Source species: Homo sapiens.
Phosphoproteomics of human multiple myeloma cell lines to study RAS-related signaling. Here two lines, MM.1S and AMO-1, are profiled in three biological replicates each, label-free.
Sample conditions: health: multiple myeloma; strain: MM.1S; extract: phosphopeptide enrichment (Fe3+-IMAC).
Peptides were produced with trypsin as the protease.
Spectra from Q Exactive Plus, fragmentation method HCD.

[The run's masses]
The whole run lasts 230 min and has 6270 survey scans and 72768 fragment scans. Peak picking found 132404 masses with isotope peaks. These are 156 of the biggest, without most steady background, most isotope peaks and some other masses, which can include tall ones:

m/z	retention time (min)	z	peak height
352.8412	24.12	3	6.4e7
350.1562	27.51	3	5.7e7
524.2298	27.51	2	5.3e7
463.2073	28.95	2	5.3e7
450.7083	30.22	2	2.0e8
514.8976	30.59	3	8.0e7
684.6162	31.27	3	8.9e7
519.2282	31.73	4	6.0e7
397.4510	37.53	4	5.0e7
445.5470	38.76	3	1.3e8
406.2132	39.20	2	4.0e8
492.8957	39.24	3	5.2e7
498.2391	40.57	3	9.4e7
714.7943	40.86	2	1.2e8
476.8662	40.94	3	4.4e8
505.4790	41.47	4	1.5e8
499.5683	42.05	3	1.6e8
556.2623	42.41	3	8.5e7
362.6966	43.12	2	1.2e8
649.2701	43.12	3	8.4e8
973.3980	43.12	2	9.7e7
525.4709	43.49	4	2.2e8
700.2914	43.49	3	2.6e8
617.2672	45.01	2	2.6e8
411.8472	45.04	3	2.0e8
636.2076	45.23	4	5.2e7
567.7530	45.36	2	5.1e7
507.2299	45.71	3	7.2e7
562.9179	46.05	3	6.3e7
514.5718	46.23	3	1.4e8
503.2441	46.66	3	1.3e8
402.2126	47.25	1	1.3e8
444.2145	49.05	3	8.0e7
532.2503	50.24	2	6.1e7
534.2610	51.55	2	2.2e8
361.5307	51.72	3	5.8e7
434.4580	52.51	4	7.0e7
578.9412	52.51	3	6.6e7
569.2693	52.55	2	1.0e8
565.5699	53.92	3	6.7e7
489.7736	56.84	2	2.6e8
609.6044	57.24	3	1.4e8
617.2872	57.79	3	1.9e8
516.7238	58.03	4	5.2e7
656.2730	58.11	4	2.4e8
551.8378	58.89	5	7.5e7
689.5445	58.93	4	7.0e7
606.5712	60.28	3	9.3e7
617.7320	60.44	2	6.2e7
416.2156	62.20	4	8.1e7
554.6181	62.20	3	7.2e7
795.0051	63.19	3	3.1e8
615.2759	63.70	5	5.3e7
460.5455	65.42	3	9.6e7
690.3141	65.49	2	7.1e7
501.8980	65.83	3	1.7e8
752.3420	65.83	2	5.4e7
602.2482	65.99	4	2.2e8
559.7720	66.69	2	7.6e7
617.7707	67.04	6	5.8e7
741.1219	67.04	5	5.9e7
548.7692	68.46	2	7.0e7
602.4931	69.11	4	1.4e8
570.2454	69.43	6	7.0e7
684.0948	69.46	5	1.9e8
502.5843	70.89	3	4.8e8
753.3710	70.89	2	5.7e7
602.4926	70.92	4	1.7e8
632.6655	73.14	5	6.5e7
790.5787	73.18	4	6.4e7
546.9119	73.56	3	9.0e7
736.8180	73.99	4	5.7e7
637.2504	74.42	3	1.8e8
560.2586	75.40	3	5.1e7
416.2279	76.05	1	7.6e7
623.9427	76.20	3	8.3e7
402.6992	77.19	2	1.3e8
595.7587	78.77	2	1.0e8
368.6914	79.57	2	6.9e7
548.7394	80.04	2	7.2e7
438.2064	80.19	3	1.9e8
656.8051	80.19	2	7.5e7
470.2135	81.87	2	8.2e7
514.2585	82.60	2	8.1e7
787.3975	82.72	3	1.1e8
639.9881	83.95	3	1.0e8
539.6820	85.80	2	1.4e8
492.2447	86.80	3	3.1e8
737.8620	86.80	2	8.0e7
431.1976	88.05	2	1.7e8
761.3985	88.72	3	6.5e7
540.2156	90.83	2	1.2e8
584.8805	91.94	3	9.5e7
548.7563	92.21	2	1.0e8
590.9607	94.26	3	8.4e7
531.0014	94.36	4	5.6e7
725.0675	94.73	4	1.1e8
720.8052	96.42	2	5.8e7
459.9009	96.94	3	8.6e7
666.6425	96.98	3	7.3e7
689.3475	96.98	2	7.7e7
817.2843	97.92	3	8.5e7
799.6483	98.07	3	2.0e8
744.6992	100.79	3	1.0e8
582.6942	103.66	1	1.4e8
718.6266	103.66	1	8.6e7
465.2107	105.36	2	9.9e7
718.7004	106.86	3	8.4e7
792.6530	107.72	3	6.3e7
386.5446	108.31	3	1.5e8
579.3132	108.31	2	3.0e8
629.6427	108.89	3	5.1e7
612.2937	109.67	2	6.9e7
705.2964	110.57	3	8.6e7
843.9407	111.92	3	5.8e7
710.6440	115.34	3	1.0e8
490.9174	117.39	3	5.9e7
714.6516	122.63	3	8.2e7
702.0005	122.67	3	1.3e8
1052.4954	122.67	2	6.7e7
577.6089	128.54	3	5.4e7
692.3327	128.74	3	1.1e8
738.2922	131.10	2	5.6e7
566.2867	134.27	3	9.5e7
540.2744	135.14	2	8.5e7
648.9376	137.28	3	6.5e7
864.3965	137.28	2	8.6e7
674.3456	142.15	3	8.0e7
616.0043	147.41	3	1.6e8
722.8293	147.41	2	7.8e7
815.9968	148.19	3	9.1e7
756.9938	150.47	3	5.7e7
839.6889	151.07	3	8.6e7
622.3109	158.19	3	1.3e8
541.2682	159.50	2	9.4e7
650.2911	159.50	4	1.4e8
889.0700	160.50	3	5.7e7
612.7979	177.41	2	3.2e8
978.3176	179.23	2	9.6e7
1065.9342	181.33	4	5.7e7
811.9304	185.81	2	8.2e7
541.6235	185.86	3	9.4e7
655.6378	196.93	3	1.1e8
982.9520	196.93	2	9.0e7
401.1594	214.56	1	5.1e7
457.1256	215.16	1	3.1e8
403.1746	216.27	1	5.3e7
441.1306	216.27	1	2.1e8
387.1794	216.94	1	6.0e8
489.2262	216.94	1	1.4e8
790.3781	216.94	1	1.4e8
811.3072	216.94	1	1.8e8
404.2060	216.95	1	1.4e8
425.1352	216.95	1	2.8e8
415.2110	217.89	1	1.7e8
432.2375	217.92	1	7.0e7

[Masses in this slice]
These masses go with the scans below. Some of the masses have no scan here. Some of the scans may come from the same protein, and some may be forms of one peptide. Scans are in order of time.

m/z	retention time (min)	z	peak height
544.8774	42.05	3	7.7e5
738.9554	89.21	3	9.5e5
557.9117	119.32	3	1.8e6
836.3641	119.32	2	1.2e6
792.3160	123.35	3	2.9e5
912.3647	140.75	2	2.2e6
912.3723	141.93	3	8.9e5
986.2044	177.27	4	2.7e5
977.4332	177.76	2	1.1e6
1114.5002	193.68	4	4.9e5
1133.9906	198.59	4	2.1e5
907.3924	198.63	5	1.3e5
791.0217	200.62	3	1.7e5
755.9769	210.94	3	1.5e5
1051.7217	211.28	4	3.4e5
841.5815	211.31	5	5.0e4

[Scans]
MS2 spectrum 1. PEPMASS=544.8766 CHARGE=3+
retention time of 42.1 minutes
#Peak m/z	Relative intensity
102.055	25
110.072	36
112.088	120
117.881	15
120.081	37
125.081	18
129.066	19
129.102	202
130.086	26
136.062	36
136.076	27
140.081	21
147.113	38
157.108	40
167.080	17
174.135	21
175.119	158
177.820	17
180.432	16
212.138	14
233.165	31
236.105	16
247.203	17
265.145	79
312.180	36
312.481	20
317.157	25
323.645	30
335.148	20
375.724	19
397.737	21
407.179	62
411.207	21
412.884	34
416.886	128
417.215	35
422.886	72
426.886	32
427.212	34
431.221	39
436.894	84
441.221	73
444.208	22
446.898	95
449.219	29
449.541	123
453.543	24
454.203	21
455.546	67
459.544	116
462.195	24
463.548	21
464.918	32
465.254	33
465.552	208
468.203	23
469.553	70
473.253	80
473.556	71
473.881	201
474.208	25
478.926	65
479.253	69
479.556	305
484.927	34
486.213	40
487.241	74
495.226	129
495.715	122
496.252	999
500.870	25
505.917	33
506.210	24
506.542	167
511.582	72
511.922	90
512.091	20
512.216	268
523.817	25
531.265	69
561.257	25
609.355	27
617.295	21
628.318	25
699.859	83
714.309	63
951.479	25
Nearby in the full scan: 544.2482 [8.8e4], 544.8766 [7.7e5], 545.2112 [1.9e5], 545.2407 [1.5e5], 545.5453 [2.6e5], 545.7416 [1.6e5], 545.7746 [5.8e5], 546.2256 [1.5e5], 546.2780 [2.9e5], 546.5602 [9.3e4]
Identified fragments: nothing assigned
Rank 1: not identified

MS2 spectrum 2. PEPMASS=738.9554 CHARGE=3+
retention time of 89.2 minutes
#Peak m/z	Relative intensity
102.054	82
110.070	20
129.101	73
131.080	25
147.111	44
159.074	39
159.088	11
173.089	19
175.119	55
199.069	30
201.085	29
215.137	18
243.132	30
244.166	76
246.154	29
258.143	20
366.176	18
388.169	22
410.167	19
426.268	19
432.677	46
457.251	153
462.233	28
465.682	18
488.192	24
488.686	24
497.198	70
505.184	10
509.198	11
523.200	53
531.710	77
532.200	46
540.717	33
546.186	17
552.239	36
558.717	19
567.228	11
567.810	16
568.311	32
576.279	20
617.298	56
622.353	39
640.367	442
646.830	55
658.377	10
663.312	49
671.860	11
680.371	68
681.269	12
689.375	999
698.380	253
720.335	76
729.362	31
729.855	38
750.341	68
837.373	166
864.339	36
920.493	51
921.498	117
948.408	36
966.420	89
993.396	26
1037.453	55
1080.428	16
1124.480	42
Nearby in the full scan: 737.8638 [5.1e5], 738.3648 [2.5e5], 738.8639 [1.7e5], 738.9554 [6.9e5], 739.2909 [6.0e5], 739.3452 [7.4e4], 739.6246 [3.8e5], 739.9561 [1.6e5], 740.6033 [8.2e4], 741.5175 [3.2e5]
Identified fragments: 147.11 = y1 | 462.23 = y3 | 576.28 = y4 | 663.31 = y5 | 750.34 = y6 | 837.37 = y7 | 966.42 = y8 | 1037.45 = y9 | 1124.48 = y10 | 366.18 = b3 | 552.24 = b5 | 546.19 = b9++ | 129.10 = y1-H2O | 258.14 = y2-H2O | 948.41 = y8-H2O | 864.34 = b8-H3PO4 | 432.68 = b8-H3PO4++ | 993.40 = b9-H3PO4 | 497.20 = b9-H3PO4++ | 1080.43 = b10-H3PO4 | 540.72 = b10-H3PO4++ | 102.05 = immonium E | 110.07 = immonium H
Rank 1: LDHGEES[Phospho]NESAESSSNWEK, probability 99%
Protein: SWI/SNF-related matrix-associated actin-dependent regulator of chromatin subfamily A containing DEAD/H box 1 (SMARCAD1, Q9H4L7)

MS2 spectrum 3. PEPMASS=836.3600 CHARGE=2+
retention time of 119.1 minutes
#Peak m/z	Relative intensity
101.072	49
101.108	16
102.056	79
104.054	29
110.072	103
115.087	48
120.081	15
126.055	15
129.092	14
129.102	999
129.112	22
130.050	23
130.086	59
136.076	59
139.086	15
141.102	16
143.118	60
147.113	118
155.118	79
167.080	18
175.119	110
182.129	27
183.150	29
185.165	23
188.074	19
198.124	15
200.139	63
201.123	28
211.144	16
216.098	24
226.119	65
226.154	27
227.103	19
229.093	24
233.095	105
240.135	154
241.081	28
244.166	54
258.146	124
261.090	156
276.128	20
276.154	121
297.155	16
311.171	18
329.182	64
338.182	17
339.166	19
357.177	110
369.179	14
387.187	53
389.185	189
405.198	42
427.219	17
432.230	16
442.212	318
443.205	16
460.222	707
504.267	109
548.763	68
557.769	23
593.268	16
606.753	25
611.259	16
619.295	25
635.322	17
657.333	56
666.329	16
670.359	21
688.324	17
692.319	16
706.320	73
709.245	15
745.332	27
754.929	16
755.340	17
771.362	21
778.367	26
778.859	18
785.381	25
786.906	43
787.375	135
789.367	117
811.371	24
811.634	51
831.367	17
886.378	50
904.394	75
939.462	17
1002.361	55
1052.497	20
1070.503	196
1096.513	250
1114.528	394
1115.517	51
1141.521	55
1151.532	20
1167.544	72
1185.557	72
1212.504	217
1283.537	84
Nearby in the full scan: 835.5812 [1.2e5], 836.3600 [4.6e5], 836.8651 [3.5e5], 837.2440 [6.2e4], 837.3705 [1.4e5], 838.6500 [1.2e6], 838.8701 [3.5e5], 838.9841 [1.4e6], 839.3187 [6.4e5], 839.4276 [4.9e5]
Identified fragments: 147.11 = y1 | 276.15 = y2 | 405.20 = y3 | 504.27 = y4 | 619.30 = y5 | 1002.36 = y8 | 1212.50 = y10 | 606.75 = y10++ | 1283.54 = y11 | 706.32 = y12++ | 261.09 = b2 | 389.19 = b3 | 460.22 = b4 | 670.36 = b6 | 785.38 = b7 | 129.10 = y1-H2O | 130.09 = y1-NH3 | 258.15 = y2-H2O | 387.19 = y3-H2O | 789.37 = y7-H3PO4 | 904.39 = y8-H3PO4 | 1114.53 = y10-H3PO4 | 557.77 = y10-H3PO4++ | 1185.56 = y11-H3PO4 | 657.33 = y12-H3PO4++ | 442.21 = b4-H2O | 233.10 = a2 | 432.23 = a4 | 787.38 = p-H3PO4++ | 183.15 = int PI-CO | 200.14 = int KA | 211.14 = int PI | 311.17 = int EKA-H2O | 329.18 = int EKA | 427.22 = int PIDT | 709.25 = int PIDTS[Phospho]D | 101.11 = immonium K | 102.06 = immonium E | 104.05 = immonium M
Rank 1: MEKAPIDTS[Phospho]DVEEK, probability 85%; else MEKAPIDT[Phospho]SDVEEK, probability 10%
Too few site-determining ions to place the modification firmly.
Protein: Exosome complex component RRP45 (EXOSC9, Q06265)

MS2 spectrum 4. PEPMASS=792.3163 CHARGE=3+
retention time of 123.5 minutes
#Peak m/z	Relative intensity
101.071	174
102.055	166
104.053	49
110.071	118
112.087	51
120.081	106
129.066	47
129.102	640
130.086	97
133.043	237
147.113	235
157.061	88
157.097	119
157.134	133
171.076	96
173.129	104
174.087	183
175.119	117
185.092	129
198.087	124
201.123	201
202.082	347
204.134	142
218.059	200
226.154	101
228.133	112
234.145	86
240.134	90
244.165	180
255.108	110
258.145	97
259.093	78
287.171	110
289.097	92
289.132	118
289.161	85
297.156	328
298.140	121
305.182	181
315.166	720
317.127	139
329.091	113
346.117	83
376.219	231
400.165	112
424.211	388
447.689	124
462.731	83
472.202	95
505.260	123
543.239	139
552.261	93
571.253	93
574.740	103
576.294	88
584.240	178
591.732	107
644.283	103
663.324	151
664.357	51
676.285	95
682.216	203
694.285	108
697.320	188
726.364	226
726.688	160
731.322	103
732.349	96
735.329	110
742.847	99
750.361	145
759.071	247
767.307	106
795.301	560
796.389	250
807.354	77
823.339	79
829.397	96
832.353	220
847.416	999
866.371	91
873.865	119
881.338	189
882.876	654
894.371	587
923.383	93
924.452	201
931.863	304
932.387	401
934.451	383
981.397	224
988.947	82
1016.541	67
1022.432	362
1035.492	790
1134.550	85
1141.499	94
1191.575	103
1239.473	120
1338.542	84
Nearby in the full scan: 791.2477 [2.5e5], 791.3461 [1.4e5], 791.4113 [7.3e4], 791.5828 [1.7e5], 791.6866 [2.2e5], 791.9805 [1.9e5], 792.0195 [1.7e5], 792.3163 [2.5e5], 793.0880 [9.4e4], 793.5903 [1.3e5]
Identified fragments: 147.11 = y1 | 234.15 = y2 | 552.26 = y6 | 202.08 = b2 | 315.17 = b3 | 129.10 = y1-H2O | 130.09 = y1-NH3 | 735.33 = y8-H3PO4 | 881.34 = y17-H3PO4++ | 931.86 = y18-H3PO4++ | 981.40 = y19-H3PO4++ | 297.16 = b3-H2O | 298.14 = b3-NH3 | 174.09 = a2 | 287.17 = a3 | 102.06 = immonium E | 104.05 = immonium M | 112.09 = immonium R-NH3
Rank 1: NSLVTGGEDDRMS[Phospho]VNS[Phospho]GSSSSK at M+1, probability 80%; else another sequence or form, probability 20%
Protein: Cohesin subunit SA-1 (STAG1, Q8WVM7), if the peptide is right

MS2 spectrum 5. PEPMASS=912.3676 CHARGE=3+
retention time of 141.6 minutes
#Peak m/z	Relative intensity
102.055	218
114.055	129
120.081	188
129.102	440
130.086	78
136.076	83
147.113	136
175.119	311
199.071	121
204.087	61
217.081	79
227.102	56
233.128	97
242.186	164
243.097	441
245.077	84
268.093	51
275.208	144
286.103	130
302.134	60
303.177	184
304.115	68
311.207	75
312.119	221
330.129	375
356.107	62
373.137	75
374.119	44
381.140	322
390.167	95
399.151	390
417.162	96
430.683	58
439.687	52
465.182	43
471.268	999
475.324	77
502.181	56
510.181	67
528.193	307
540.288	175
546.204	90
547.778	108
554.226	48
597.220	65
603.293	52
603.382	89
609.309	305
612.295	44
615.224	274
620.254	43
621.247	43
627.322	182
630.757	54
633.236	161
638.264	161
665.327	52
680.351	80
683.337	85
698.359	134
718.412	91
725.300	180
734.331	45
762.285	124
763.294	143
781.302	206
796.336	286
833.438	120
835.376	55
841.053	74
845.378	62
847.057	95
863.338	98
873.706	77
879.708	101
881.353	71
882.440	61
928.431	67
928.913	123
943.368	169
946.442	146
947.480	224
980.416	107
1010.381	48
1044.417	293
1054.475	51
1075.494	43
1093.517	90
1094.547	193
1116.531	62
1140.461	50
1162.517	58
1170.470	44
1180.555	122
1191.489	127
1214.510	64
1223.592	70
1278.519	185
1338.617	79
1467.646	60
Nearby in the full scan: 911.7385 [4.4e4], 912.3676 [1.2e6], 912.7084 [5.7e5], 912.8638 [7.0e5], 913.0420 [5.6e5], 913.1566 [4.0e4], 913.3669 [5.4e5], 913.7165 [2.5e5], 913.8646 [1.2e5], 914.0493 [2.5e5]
Identified fragments: 147.11 = y1 | 275.21 = y2 | 475.32 = y4 | 603.38 = y5 | 718.41 = y6 | 833.44 = y7 | 947.48 = y8 | 1094.55 = y9 | 547.78 = y9++ | 1223.59 = y10 | 612.30 = y10++ | 1338.62 = y11 | 734.33 = y12++ | 928.91 = y15++ | 242.19 = b2 | 129.10 = y1-H2O | 130.09 = y1-NH3 | 603.29 = y10-H2O++ | 311.21 = b3-H3PO4 | 439.69 = b8-H3PO4++ | 1170.47 = b10-H3PO4 | 879.71 = p-H3PO4+++ | 102.06 = immonium E | 120.08 = immonium F | 136.08 = immonium Y
Rank 1: KLS[Phospho]S[Phospho]SSEPYEEDEFNDDQSIKK, probability 20%; else KLS[Phospho]SSS[Phospho]EPYEEDEFNDDQSIKK, probability 20%; else KLS[Phospho]SS[Phospho]SEPYEEDEFNDDQSIKK, probability 15%; else KLSS[Phospho]SS[Phospho]EPYEEDEFNDDQSIKK, probability 10%; else another sequence or form, probability 35%
Too few site-determining ions to place the modification firmly.
Protein: SWI/SNF-related matrix-associated actin-dependent regulator of chromatin subfamily A containing DEAD/H box 1 (SMARCAD1, Q9H4L7), if the peptide is right

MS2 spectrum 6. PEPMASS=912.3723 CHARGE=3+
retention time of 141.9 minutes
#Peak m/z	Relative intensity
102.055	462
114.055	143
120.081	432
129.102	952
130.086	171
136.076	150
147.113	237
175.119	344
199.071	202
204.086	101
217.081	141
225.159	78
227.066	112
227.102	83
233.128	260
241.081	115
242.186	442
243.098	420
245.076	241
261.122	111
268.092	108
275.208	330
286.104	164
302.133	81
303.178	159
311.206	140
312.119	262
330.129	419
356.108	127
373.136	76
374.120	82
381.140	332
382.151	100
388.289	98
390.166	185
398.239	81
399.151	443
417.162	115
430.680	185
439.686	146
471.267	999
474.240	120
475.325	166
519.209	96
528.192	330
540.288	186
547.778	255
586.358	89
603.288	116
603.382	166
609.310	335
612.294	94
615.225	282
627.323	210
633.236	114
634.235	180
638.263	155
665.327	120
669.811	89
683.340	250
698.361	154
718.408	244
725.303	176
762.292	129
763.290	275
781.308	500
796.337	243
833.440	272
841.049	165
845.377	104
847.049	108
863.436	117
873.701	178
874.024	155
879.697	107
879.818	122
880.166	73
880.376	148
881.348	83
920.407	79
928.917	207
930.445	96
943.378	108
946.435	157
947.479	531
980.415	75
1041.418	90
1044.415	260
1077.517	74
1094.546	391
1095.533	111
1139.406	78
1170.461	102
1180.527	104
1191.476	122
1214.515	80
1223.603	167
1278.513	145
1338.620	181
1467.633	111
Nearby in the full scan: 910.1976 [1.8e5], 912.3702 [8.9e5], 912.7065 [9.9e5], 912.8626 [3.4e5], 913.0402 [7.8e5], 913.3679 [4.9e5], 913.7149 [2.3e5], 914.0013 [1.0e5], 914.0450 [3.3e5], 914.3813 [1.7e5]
Identified fragments: 147.11 = y1 | 275.21 = y2 | 388.29 = y3 | 475.33 = y4 | 603.38 = y5 | 718.41 = y6 | 833.44 = y7 | 947.48 = y8 | 474.24 = y8++ | 1094.55 = y9 | 547.78 = y9++ | 1223.60 = y10 | 612.29 = y10++ | 1338.62 = y11 | 669.81 = y11++ | 880.38 = y14++ | 928.92 = y15++ | 242.19 = b2 | 1139.41 = b9 | 129.10 = y1-H2O | 130.09 = y1-NH3 | 586.36 = y5-NH3 | 930.45 = y8-NH3 | 1077.52 = y9-NH3 | 603.29 = y10-H2O++ | 920.41 = y15-NH3++ | 225.16 = b2-NH3 | 311.21 = b3-H3PO4 | 398.24 = b4-H3PO4 | 781.31 = b7-H3PO4 | 439.69 = b8-H3PO4++ | 1041.42 = b9-H3PO4 | 1170.46 = b10-H3PO4 | 356.11 = int EED-H2O | 374.12 = int EED | 390.17 = int EPY | 519.21 = int EPYE | 634.24 = int PYEED | 102.06 = immonium E | 120.08 = immonium F | 136.08 = immonium Y
Rank 1: KLS[Phospho]SSS[Phospho]EPYEEDEFNDDQSIKK, probability 30%; else KLS[Phospho]SS[Phospho]SEPYEEDEFNDDQSIKK, probability 25%; else KLSS[Phospho]SS[Phospho]EPYEEDEFNDDQSIKK, probability 15%; else KLSS[Phospho]S[Phospho]SEPYEEDEFNDDQSIKK, probability 10%; else another sequence or form, probability 20%
Too few site-determining ions to place the modification firmly.
Protein: SWI/SNF-related matrix-associated actin-dependent regulator of chromatin subfamily A containing DEAD/H box 1 (SMARCAD1, Q9H4L7)

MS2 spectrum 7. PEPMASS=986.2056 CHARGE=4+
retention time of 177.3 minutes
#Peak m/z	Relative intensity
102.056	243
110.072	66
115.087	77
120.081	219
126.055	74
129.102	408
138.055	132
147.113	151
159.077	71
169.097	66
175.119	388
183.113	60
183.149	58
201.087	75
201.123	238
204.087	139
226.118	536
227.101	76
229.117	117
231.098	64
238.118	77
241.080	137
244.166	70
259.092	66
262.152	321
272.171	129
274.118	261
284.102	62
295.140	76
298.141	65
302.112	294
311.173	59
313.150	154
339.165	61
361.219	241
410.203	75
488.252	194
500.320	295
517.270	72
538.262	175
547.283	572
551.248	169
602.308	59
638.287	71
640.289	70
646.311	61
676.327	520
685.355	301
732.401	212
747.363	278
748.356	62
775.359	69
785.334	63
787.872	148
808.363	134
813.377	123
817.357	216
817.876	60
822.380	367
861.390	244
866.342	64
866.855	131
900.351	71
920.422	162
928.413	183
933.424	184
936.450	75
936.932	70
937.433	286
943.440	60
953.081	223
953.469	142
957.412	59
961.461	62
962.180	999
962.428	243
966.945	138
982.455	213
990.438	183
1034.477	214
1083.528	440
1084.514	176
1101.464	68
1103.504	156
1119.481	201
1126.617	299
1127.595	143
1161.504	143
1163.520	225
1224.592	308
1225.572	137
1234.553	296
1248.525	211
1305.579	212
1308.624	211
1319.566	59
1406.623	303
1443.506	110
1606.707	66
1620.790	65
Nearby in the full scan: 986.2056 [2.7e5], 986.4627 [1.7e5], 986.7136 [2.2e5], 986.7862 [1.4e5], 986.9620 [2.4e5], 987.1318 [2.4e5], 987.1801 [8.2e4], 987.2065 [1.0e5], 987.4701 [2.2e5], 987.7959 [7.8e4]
Identified fragments: 175.12 = y1 | 262.15 = y2 | 361.22 = y3 | 547.28 = y5 | 676.33 = y6 | 747.36 = y7 | 861.39 = y8 | 990.44 = y9 | 1119.48 = y10 | 1248.53 = y11 | 1319.57 = y12 | 1406.62 = y13 | 1606.71 = y15 | 1161.50 = y22++ | 685.36 = b6 | 1083.53 = b10 | 1308.62 = b12 | 1620.79 = b15 | 936.45 = b18++ | 1101.46 = y10-H2O | 551.25 = y10-H2O++ | 943.44 = y18-H3PO4++ | 226.12 = b2-NH3 | 646.31 = b12-NH3++ | 1103.50 = b21-NH3++ | 295.14 = int QPS-H2O | 298.14 = int EAP | 313.15 = int QPS | 339.17 = int PGPS | 410.20 = int PQPS | 538.26 = int PQPSQ | 102.06 = immonium E
Rank 1: NKIEEAPEATPQPSQPGPSS[Phospho]PISLSAEEENAEGEVSR, probability 85%; else another sequence or form, probability 15%
Protein: SWI/SNF-related matrix-associated actin-dependent regulator of chromatin subfamily A containing DEAD/H box 1 (SMARCAD1, Q9H4L7)

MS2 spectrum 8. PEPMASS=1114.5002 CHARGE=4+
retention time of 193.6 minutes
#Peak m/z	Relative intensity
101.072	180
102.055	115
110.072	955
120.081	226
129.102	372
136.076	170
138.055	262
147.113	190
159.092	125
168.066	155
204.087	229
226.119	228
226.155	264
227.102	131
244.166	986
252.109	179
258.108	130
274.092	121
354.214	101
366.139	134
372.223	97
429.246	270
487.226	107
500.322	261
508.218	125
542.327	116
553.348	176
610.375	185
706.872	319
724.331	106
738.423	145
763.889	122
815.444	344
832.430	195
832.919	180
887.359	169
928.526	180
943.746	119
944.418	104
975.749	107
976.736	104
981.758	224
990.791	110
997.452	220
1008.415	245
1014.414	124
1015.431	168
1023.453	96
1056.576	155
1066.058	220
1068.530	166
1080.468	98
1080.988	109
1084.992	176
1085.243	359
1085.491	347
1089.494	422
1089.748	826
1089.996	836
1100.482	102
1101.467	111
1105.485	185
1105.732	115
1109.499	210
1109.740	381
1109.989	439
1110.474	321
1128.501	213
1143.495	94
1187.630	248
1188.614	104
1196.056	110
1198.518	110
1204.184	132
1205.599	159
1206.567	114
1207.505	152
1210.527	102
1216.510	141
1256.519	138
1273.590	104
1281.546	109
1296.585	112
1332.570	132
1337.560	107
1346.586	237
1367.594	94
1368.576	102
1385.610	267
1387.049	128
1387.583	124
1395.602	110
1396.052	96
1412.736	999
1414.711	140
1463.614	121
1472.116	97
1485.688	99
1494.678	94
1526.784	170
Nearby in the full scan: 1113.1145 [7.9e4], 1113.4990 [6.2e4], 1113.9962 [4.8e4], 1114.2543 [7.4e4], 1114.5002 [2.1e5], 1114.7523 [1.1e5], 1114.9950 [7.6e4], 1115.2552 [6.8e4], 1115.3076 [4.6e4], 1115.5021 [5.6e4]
Identified fragments: 147.11 = y1 | 244.17 = y2 | 372.22 = y3 | 429.25 = y4 | 542.33 = y5 | 815.44 = y7 | 928.53 = y8 | 1056.58 = y9 | 1187.63 = y10 | 1412.74 = y12 | 706.87 = y12++ | 1526.78 = y13 | 763.89 = y13++ | 832.43 = y14++ | 1068.53 = y18++ | 1023.45 = y26+++ | 487.23 = b4 | 887.36 = b8 | 1015.43 = b9 | 508.22 = b9++ | 1128.50 = b10 | 1385.61 = b12 | 1014.41 = b26+++ | 129.10 = y1-H2O | 226.16 = y2-H2O | 354.21 = y3-H2O | 1485.69 = y26-H3PO4++ | 1367.59 = b12-H2O | 1368.58 = b12-NH3 | 1110.47 = b20-H3PO4++ | 1216.51 = b22-H3PO4++ | 1346.59 = b24-H3PO4++ | 1387.05 = b24-NH3++ | 1472.12 = b26-H3PO4++ | 102.06 = a1 | 1089.49 = p-H3PO4++++ | 1109.50 = p-H2O++++ | 1109.74 = p-NH3++++ | 226.12 = int PQ | 227.10 = int EP | 252.11 = int HN | 258.11 = int QE | 101.07 = immonium Q | 110.07 = immonium H | 120.08 = immonium F | 159.09 = immonium W | 1089.75 = p-H3PO4++++ M+1 | 1090.00 = p-H3PO4++++ M+2 | 1109.99 = p-NH3++++ M+1
Rank 1: ENSRPMGDQIQEPES[Phospho]EHGSEPDFLHNPQMQISWLGQPK at M+2, probability 60%; else ENSRPMGDQIQEPESEHGS[Phospho]EPDFLHNPQMQISWLGQPK at M+2, probability 40%
Too few site-determining ions to place the modification firmly.
Protein: Cohesin subunit SA-1 (STAG1, Q8WVM7)

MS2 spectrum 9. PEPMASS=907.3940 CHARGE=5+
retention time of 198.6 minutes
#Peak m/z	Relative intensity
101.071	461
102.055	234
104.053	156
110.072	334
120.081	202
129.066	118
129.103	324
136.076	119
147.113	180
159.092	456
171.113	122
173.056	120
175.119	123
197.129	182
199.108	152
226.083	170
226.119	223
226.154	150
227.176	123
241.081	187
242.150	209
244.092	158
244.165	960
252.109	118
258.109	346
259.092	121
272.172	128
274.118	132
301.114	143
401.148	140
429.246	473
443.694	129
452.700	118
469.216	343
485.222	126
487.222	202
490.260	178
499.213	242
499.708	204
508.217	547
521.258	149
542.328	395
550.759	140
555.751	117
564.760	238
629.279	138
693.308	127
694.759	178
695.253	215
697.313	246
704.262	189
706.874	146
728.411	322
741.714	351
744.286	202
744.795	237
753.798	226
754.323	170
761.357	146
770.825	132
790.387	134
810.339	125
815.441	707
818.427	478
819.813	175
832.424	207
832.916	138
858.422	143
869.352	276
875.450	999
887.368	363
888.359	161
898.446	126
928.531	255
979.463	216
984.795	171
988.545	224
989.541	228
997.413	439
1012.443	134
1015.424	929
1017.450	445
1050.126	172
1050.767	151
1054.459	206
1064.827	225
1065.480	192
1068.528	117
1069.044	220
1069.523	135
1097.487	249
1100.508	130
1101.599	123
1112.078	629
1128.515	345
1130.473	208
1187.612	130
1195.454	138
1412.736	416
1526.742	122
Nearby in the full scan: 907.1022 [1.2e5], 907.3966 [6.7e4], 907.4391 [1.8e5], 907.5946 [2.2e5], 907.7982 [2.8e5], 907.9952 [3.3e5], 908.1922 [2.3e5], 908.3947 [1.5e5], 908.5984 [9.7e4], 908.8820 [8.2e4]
Identified fragments: 147.11 = y1 | 244.17 = y2 | 429.25 = y4 | 542.33 = y5 | 728.41 = y6 | 815.44 = y7 | 928.53 = y8 | 1187.61 = y10 | 1412.74 = y12 | 706.87 = y12++ | 832.42 = y14++ | 1068.53 = y18++ | 1050.13 = y26+++ | 244.09 = b2 | 487.22 = b4 | 887.37 = b8 | 1015.42 = b9 | 508.22 = b9++ | 1128.52 = b10 | 564.76 = b10++ | 693.31 = b12++ | 129.10 = y1-H2O | 226.15 = y2-H2O | 226.08 = b2-H2O | 469.22 = b4-H2O | 697.31 = b6-H2O | 754.32 = b7-H2O | 869.35 = b8-H2O | 997.41 = b9-H2O | 499.21 = b9-H2O++ | 499.71 = b9-NH3++ | 555.75 = b10-H2O++ | 102.06 = a1 | 1100.51 = a10 | 171.11 = int LG | 173.06 = int GD | 226.12 = int PQ | 242.15 = int QI | 252.11 = int HN | 258.11 = int QE | 274.12 = int SW | 301.11 = int GDQ | 401.15 = int PMGD | 101.07 = immonium Q | 104.05 = immonium M | 110.07 = immonium H | 120.08 = immonium F | 159.09 = immonium W
Rank 1: ENSRPMGDQIQEPES[Phospho]EHGS[Phospho]EPDFLHNPQMQISWLGQPK, probability 90%
Protein: Cohesin subunit SA-1 (STAG1, Q8WVM7)

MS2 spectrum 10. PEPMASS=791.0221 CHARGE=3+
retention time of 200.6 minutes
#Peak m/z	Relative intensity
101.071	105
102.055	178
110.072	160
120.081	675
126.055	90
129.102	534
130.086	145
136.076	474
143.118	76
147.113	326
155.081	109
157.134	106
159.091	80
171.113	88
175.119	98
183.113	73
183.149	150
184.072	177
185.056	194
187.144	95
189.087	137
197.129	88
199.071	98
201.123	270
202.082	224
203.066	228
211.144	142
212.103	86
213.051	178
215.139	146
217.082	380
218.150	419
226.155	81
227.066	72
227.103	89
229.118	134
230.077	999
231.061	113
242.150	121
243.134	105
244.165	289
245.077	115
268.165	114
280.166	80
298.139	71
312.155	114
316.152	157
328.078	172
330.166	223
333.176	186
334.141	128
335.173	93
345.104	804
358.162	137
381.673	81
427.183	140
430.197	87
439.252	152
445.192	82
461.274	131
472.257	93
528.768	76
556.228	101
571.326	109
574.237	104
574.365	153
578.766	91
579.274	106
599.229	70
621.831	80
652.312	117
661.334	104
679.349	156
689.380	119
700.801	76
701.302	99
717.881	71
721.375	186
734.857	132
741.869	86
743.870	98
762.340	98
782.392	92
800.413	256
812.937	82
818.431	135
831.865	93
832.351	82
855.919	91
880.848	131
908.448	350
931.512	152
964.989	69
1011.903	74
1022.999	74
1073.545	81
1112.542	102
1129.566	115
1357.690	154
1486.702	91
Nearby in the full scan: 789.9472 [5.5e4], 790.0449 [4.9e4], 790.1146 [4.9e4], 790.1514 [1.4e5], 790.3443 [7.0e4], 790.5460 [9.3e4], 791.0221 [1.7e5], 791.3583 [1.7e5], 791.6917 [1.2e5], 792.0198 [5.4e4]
Identified fragments: 147.11 = y1 | 218.15 = y2 | 333.18 = y3 | 461.27 = y4 | 689.38 = y6 | 818.43 = y7 | 931.51 = y8 | 230.08 = b2 | 345.10 = b3 | 129.10 = y1-H2O | 130.09 = y1-NH3 | 201.12 = y2-NH3 | 316.15 = y3-NH3 | 800.41 = y7-H2O | 1129.57 = y10-H3PO4 | 621.83 = y11-H3PO4++ | 1357.69 = y12-H3PO4 | 679.35 = y12-H3PO4++ | 743.87 = y13-H3PO4++ | 908.45 = y16-H3PO4++ | 964.99 = y17-H3PO4++ | 213.05 = b2-NH3 | 328.08 = b3-NH3 | 202.08 = a2 | 312.16 = int ISE-H2O | 330.17 = int ISE | 358.16 = int LED | 445.19 = int DISE | 102.06 = immonium E
Rank 1: NDDISELEDLS[Phospho]ELEDLKDAK, probability 99%
Protein: SWI/SNF-related matrix-associated actin-dependent regulator of chromatin subfamily A containing DEAD/H box 1 (SMARCAD1, Q9H4L7)

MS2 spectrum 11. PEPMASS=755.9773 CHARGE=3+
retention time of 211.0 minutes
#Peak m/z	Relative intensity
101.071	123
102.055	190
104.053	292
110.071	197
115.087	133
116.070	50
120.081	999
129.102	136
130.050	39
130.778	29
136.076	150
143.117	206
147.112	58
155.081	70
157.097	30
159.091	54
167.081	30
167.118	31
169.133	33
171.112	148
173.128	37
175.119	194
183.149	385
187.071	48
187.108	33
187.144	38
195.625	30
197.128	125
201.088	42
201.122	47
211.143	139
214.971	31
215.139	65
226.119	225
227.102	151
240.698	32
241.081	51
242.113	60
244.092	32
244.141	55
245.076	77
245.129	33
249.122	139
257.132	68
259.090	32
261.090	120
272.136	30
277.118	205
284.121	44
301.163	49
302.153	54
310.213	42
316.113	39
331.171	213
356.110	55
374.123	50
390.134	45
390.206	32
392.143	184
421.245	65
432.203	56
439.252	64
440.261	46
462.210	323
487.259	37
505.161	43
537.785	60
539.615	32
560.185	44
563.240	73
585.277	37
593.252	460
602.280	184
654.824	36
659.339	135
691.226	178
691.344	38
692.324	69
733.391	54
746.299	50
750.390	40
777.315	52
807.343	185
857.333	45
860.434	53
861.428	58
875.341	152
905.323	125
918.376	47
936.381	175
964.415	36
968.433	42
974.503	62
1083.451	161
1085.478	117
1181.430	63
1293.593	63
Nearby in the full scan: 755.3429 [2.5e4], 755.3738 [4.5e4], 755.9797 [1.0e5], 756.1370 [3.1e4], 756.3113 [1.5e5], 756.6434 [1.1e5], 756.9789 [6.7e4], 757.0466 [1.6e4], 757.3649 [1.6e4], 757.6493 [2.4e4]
Identified fragments: 175.12 = y1 | 560.19 = y4 | 691.23 = y5 | 905.32 = y7 | 1181.43 = y9 | 171.11 = b2 | 302.15 = b3 | 746.30 = b7 | 875.34 = b8 | 1085.48 = b10 | 244.14 = y2-H3PO4 | 331.17 = y3-H3PO4 | 462.21 = y4-H3PO4 | 593.25 = y5-H3PO4 | 692.32 = y6-H3PO4 | 807.34 = y7-H3PO4 | 936.38 = y8-H3PO4 | 1083.45 = y9-H3PO4 | 1293.59 = y11-H3PO4 | 857.33 = b8-H2O | 143.12 = a2 | 183.15 = int PI-CO | 187.07 = int DA | 201.09 = int AE | 211.14 = int PI | 227.10 = int EP | 241.08 = int EE-H2O | 245.08 = int ED | 245.13 = int LM | 249.12 = int FE-CO | 259.09 = int EE | 261.09 = int ME | 277.12 = int FE | 316.11 = int EDA | 390.13 = int MEE | 392.14 = int FED | 505.16 = int MEED | 602.28 = int PIFED | 102.06 = immonium E | 104.05 = immonium M | 120.08 = immonium F
Rank 1: GLMEEDAEPIFEDVMMSS[Phospho]R, probability 90%; else GLMEEDAEPIFEDVMMS[Phospho]SR, probability 10%
Too few site-determining ions to place the modification firmly.
Protein: Cohesin subunit SA-1 (STAG1, Q8WVM7)

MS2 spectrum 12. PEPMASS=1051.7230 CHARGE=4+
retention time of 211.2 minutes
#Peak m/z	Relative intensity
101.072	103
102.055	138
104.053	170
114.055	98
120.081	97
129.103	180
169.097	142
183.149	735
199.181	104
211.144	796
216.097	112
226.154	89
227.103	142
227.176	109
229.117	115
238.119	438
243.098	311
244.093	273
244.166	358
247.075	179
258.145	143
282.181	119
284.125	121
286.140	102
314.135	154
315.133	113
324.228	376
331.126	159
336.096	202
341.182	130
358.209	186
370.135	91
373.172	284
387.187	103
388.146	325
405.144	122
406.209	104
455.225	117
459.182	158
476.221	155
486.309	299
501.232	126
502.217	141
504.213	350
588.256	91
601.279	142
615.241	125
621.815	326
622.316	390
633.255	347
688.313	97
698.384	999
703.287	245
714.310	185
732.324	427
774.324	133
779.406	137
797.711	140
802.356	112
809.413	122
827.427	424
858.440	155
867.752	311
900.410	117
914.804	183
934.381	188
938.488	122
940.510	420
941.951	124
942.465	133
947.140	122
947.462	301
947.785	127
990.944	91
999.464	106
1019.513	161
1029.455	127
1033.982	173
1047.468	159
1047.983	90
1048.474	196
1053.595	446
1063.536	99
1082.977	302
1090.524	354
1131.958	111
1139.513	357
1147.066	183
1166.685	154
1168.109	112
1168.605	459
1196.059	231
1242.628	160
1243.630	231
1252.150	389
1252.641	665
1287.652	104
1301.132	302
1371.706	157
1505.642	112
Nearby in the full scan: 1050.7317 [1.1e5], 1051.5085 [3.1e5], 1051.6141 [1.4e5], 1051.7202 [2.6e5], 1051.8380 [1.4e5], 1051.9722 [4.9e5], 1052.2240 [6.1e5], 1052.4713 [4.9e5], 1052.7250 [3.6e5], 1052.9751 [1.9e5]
Identified fragments: 244.17 = y2 | 358.21 = y3 | 486.31 = y4 | 698.38 = y6 | 827.43 = y7 | 940.51 = y8 | 1053.60 = y9 | 1166.69 = y10 | 990.94 = y16++ | 1131.96 = y18++ | 900.41 = y22+++ | 247.08 = b2 | 405.14 = b4 | 504.21 = b5 | 633.26 = b6 | 732.32 = b7 | 934.38 = b9 | 1047.47 = b10 | 1505.64 = b15 | 129.10 = y1-H2O | 226.15 = y2-H2O | 341.18 = y3-NH3 | 809.41 = y7-H2O | 941.95 = y16-H3PO4++ | 999.46 = y17-H3PO4++ | 1082.98 = y18-H3PO4++ | 1139.51 = y19-H3PO4++ | 1196.06 = y20-H3PO4++ | 1301.13 = y22-H3PO4++ | 615.24 = b6-H2O | 714.31 = b7-H2O | 1029.46 = b10-H2O | 476.22 = a5 | 258.15 = int TGV | 282.18 = int API | 284.13 = int DAP | 286.14 = int GVE | 324.23 = int PII | 331.13 = int SQD | 373.17 = int DTGV | 387.19 = int TGVE | 388.15 = int GSQD | 455.23 = int PDKN | 101.07 = immonium Q | 102.06 = immonium E | 104.05 = immonium M | 1048.47 = b10 M+1
Rank 1: MDTGVEVSDIGSQDAPIILS[Phospho]DS[Phospho]EEEEMIILEPDKNPK, probability 99%
Protein: Exosome complex component RRP45 (EXOSC9, Q06265)

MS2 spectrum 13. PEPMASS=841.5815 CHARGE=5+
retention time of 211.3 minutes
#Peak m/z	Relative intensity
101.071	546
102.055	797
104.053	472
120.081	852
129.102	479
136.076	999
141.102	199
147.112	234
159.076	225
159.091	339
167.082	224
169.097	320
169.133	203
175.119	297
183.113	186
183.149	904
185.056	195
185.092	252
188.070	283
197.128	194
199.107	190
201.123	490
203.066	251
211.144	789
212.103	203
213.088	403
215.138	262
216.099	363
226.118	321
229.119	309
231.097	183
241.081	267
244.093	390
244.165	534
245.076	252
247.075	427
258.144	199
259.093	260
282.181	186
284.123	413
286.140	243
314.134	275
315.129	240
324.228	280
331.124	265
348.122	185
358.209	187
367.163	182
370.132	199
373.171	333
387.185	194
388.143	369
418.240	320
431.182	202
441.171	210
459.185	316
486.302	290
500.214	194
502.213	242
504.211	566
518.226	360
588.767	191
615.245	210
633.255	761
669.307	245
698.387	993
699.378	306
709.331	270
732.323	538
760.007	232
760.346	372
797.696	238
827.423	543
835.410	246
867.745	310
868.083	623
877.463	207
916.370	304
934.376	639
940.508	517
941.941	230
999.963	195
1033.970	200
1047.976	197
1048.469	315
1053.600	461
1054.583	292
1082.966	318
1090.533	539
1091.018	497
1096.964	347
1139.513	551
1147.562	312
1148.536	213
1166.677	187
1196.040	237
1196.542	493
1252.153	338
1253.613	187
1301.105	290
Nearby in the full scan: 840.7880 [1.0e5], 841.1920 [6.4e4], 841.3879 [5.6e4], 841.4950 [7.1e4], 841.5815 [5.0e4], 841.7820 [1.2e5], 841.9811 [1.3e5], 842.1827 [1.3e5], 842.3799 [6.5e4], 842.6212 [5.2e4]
The same neutral mass as scan 12, in a different charge state and at about the same time. The peaks in common include that scan's y2, y3, y4, y6, y7, y8, y9 and y10.
Identified fragments: 147.11 = y1 | 244.17 = y2 | 358.21 = y3 | 486.30 = y4 | 698.39 = y6 | 827.42 = y7 | 940.51 = y8 | 1053.60 = y9 | 1166.68 = y10 | 1048.47 = y17++ | 247.08 = b2 | 348.12 = b3 | 504.21 = b5 | 633.26 = b6 | 732.32 = b7 | 934.38 = b9 | 129.10 = y1-H2O | 1082.97 = y18-H3PO4++ | 1139.51 = y19-H3PO4++ | 615.25 = b6-H2O | 916.37 = b9-H2O | 258.14 = int TGV | 282.18 = int API | 284.12 = int DAP | 286.14 = int GVE | 315.13 = int QDA | 324.23 = int PII | 331.12 = int SQD | 373.17 = int DTGV | 387.19 = int TGVE | 388.14 = int GSQD | 101.07 = immonium Q | 102.06 = immonium E | 104.05 = immonium M
Rank 1: MDTGVEVSDIGSQDAPIILS[Phospho]DS[Phospho]EEEEMIILEPDKNPK, probability 99%
Protein: Exosome complex component RRP45 (EXOSC9, Q06265)

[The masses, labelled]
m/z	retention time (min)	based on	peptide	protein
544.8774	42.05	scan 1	no label	-
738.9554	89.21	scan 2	LDHGEES[Phospho]NESAESSSNWEK	SMARCAD1
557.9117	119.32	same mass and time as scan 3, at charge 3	MEKAPIDTS[Phospho]DVEEK (site uncertain)	EXOSC9
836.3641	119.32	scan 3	MEKAPIDTS[Phospho]DVEEK (site uncertain)	EXOSC9
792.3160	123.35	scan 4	NSLVTGGEDDRMS[Phospho]VNS[Phospho]GSSSSK at M+1 (uncertain)	STAG1, if the peptide is right
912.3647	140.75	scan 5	KLS[Phospho]S[Phospho]SSEPYEEDEFNDDQSIKK (only a guess)	SMARCAD1, if the peptide is right
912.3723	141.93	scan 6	KLS[Phospho]SSS[Phospho]EPYEEDEFNDDQSIKK (site uncertain)	SMARCAD1
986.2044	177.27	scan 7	NKIEEAPEATPQPSQPGPSS[Phospho]PISLSAEEENAEGEVSR	SMARCAD1
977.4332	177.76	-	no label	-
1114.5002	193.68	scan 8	ENSRPMGDQIQEPES[Phospho]EHGSEPDFLHNPQMQISWLGQPK at M+2 (site uncertain)	STAG1
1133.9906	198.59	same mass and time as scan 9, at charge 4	ENSRPMGDQIQEPES[Phospho]EHGS[Phospho]EPDFLHNPQMQISWLGQPK	STAG1
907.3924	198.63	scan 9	ENSRPMGDQIQEPES[Phospho]EHGS[Phospho]EPDFLHNPQMQISWLGQPK	STAG1
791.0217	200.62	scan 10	NDDISELEDLS[Phospho]ELEDLKDAK	SMARCAD1
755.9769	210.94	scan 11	GLMEEDAEPIFEDVMMSS[Phospho]R (site uncertain)	STAG1
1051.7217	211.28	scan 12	MDTGVEVSDIGSQDAPIILS[Phospho]DS[Phospho]EEEEMIILEPDKNPK	EXOSC9
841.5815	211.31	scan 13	MDTGVEVSDIGSQDAPIILS[Phospho]DS[Phospho]EEEEMIILEPDKNPK	EXOSC9

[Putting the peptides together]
- Scans 2, 6, 7 and 10: 4 peptides of SWI/SNF-related matrix-associated actin-dependent regulator of chromatin subfamily A containing DEAD/H box 1 (SMARCAD1, Q9H4L7). These scans cover residues 15-51, 142-161, 209-230 and 233-251 of its 1026 residues. Scan 5 may belong here too.
- Scans 3, 12 and 13: 2 peptides of Exosome complex component RRP45 (EXOSC9, Q06265). These scans cover residues 298-311 and 373-409 of its 439 residues.
- Scans 8, 9 and 11: 2 peptides of Cohesin subunit SA-1 (STAG1, Q8WVM7). These scans cover residues 1124-1161 and 1188-1206 of its 1258 residues. Scan 4 may belong here too.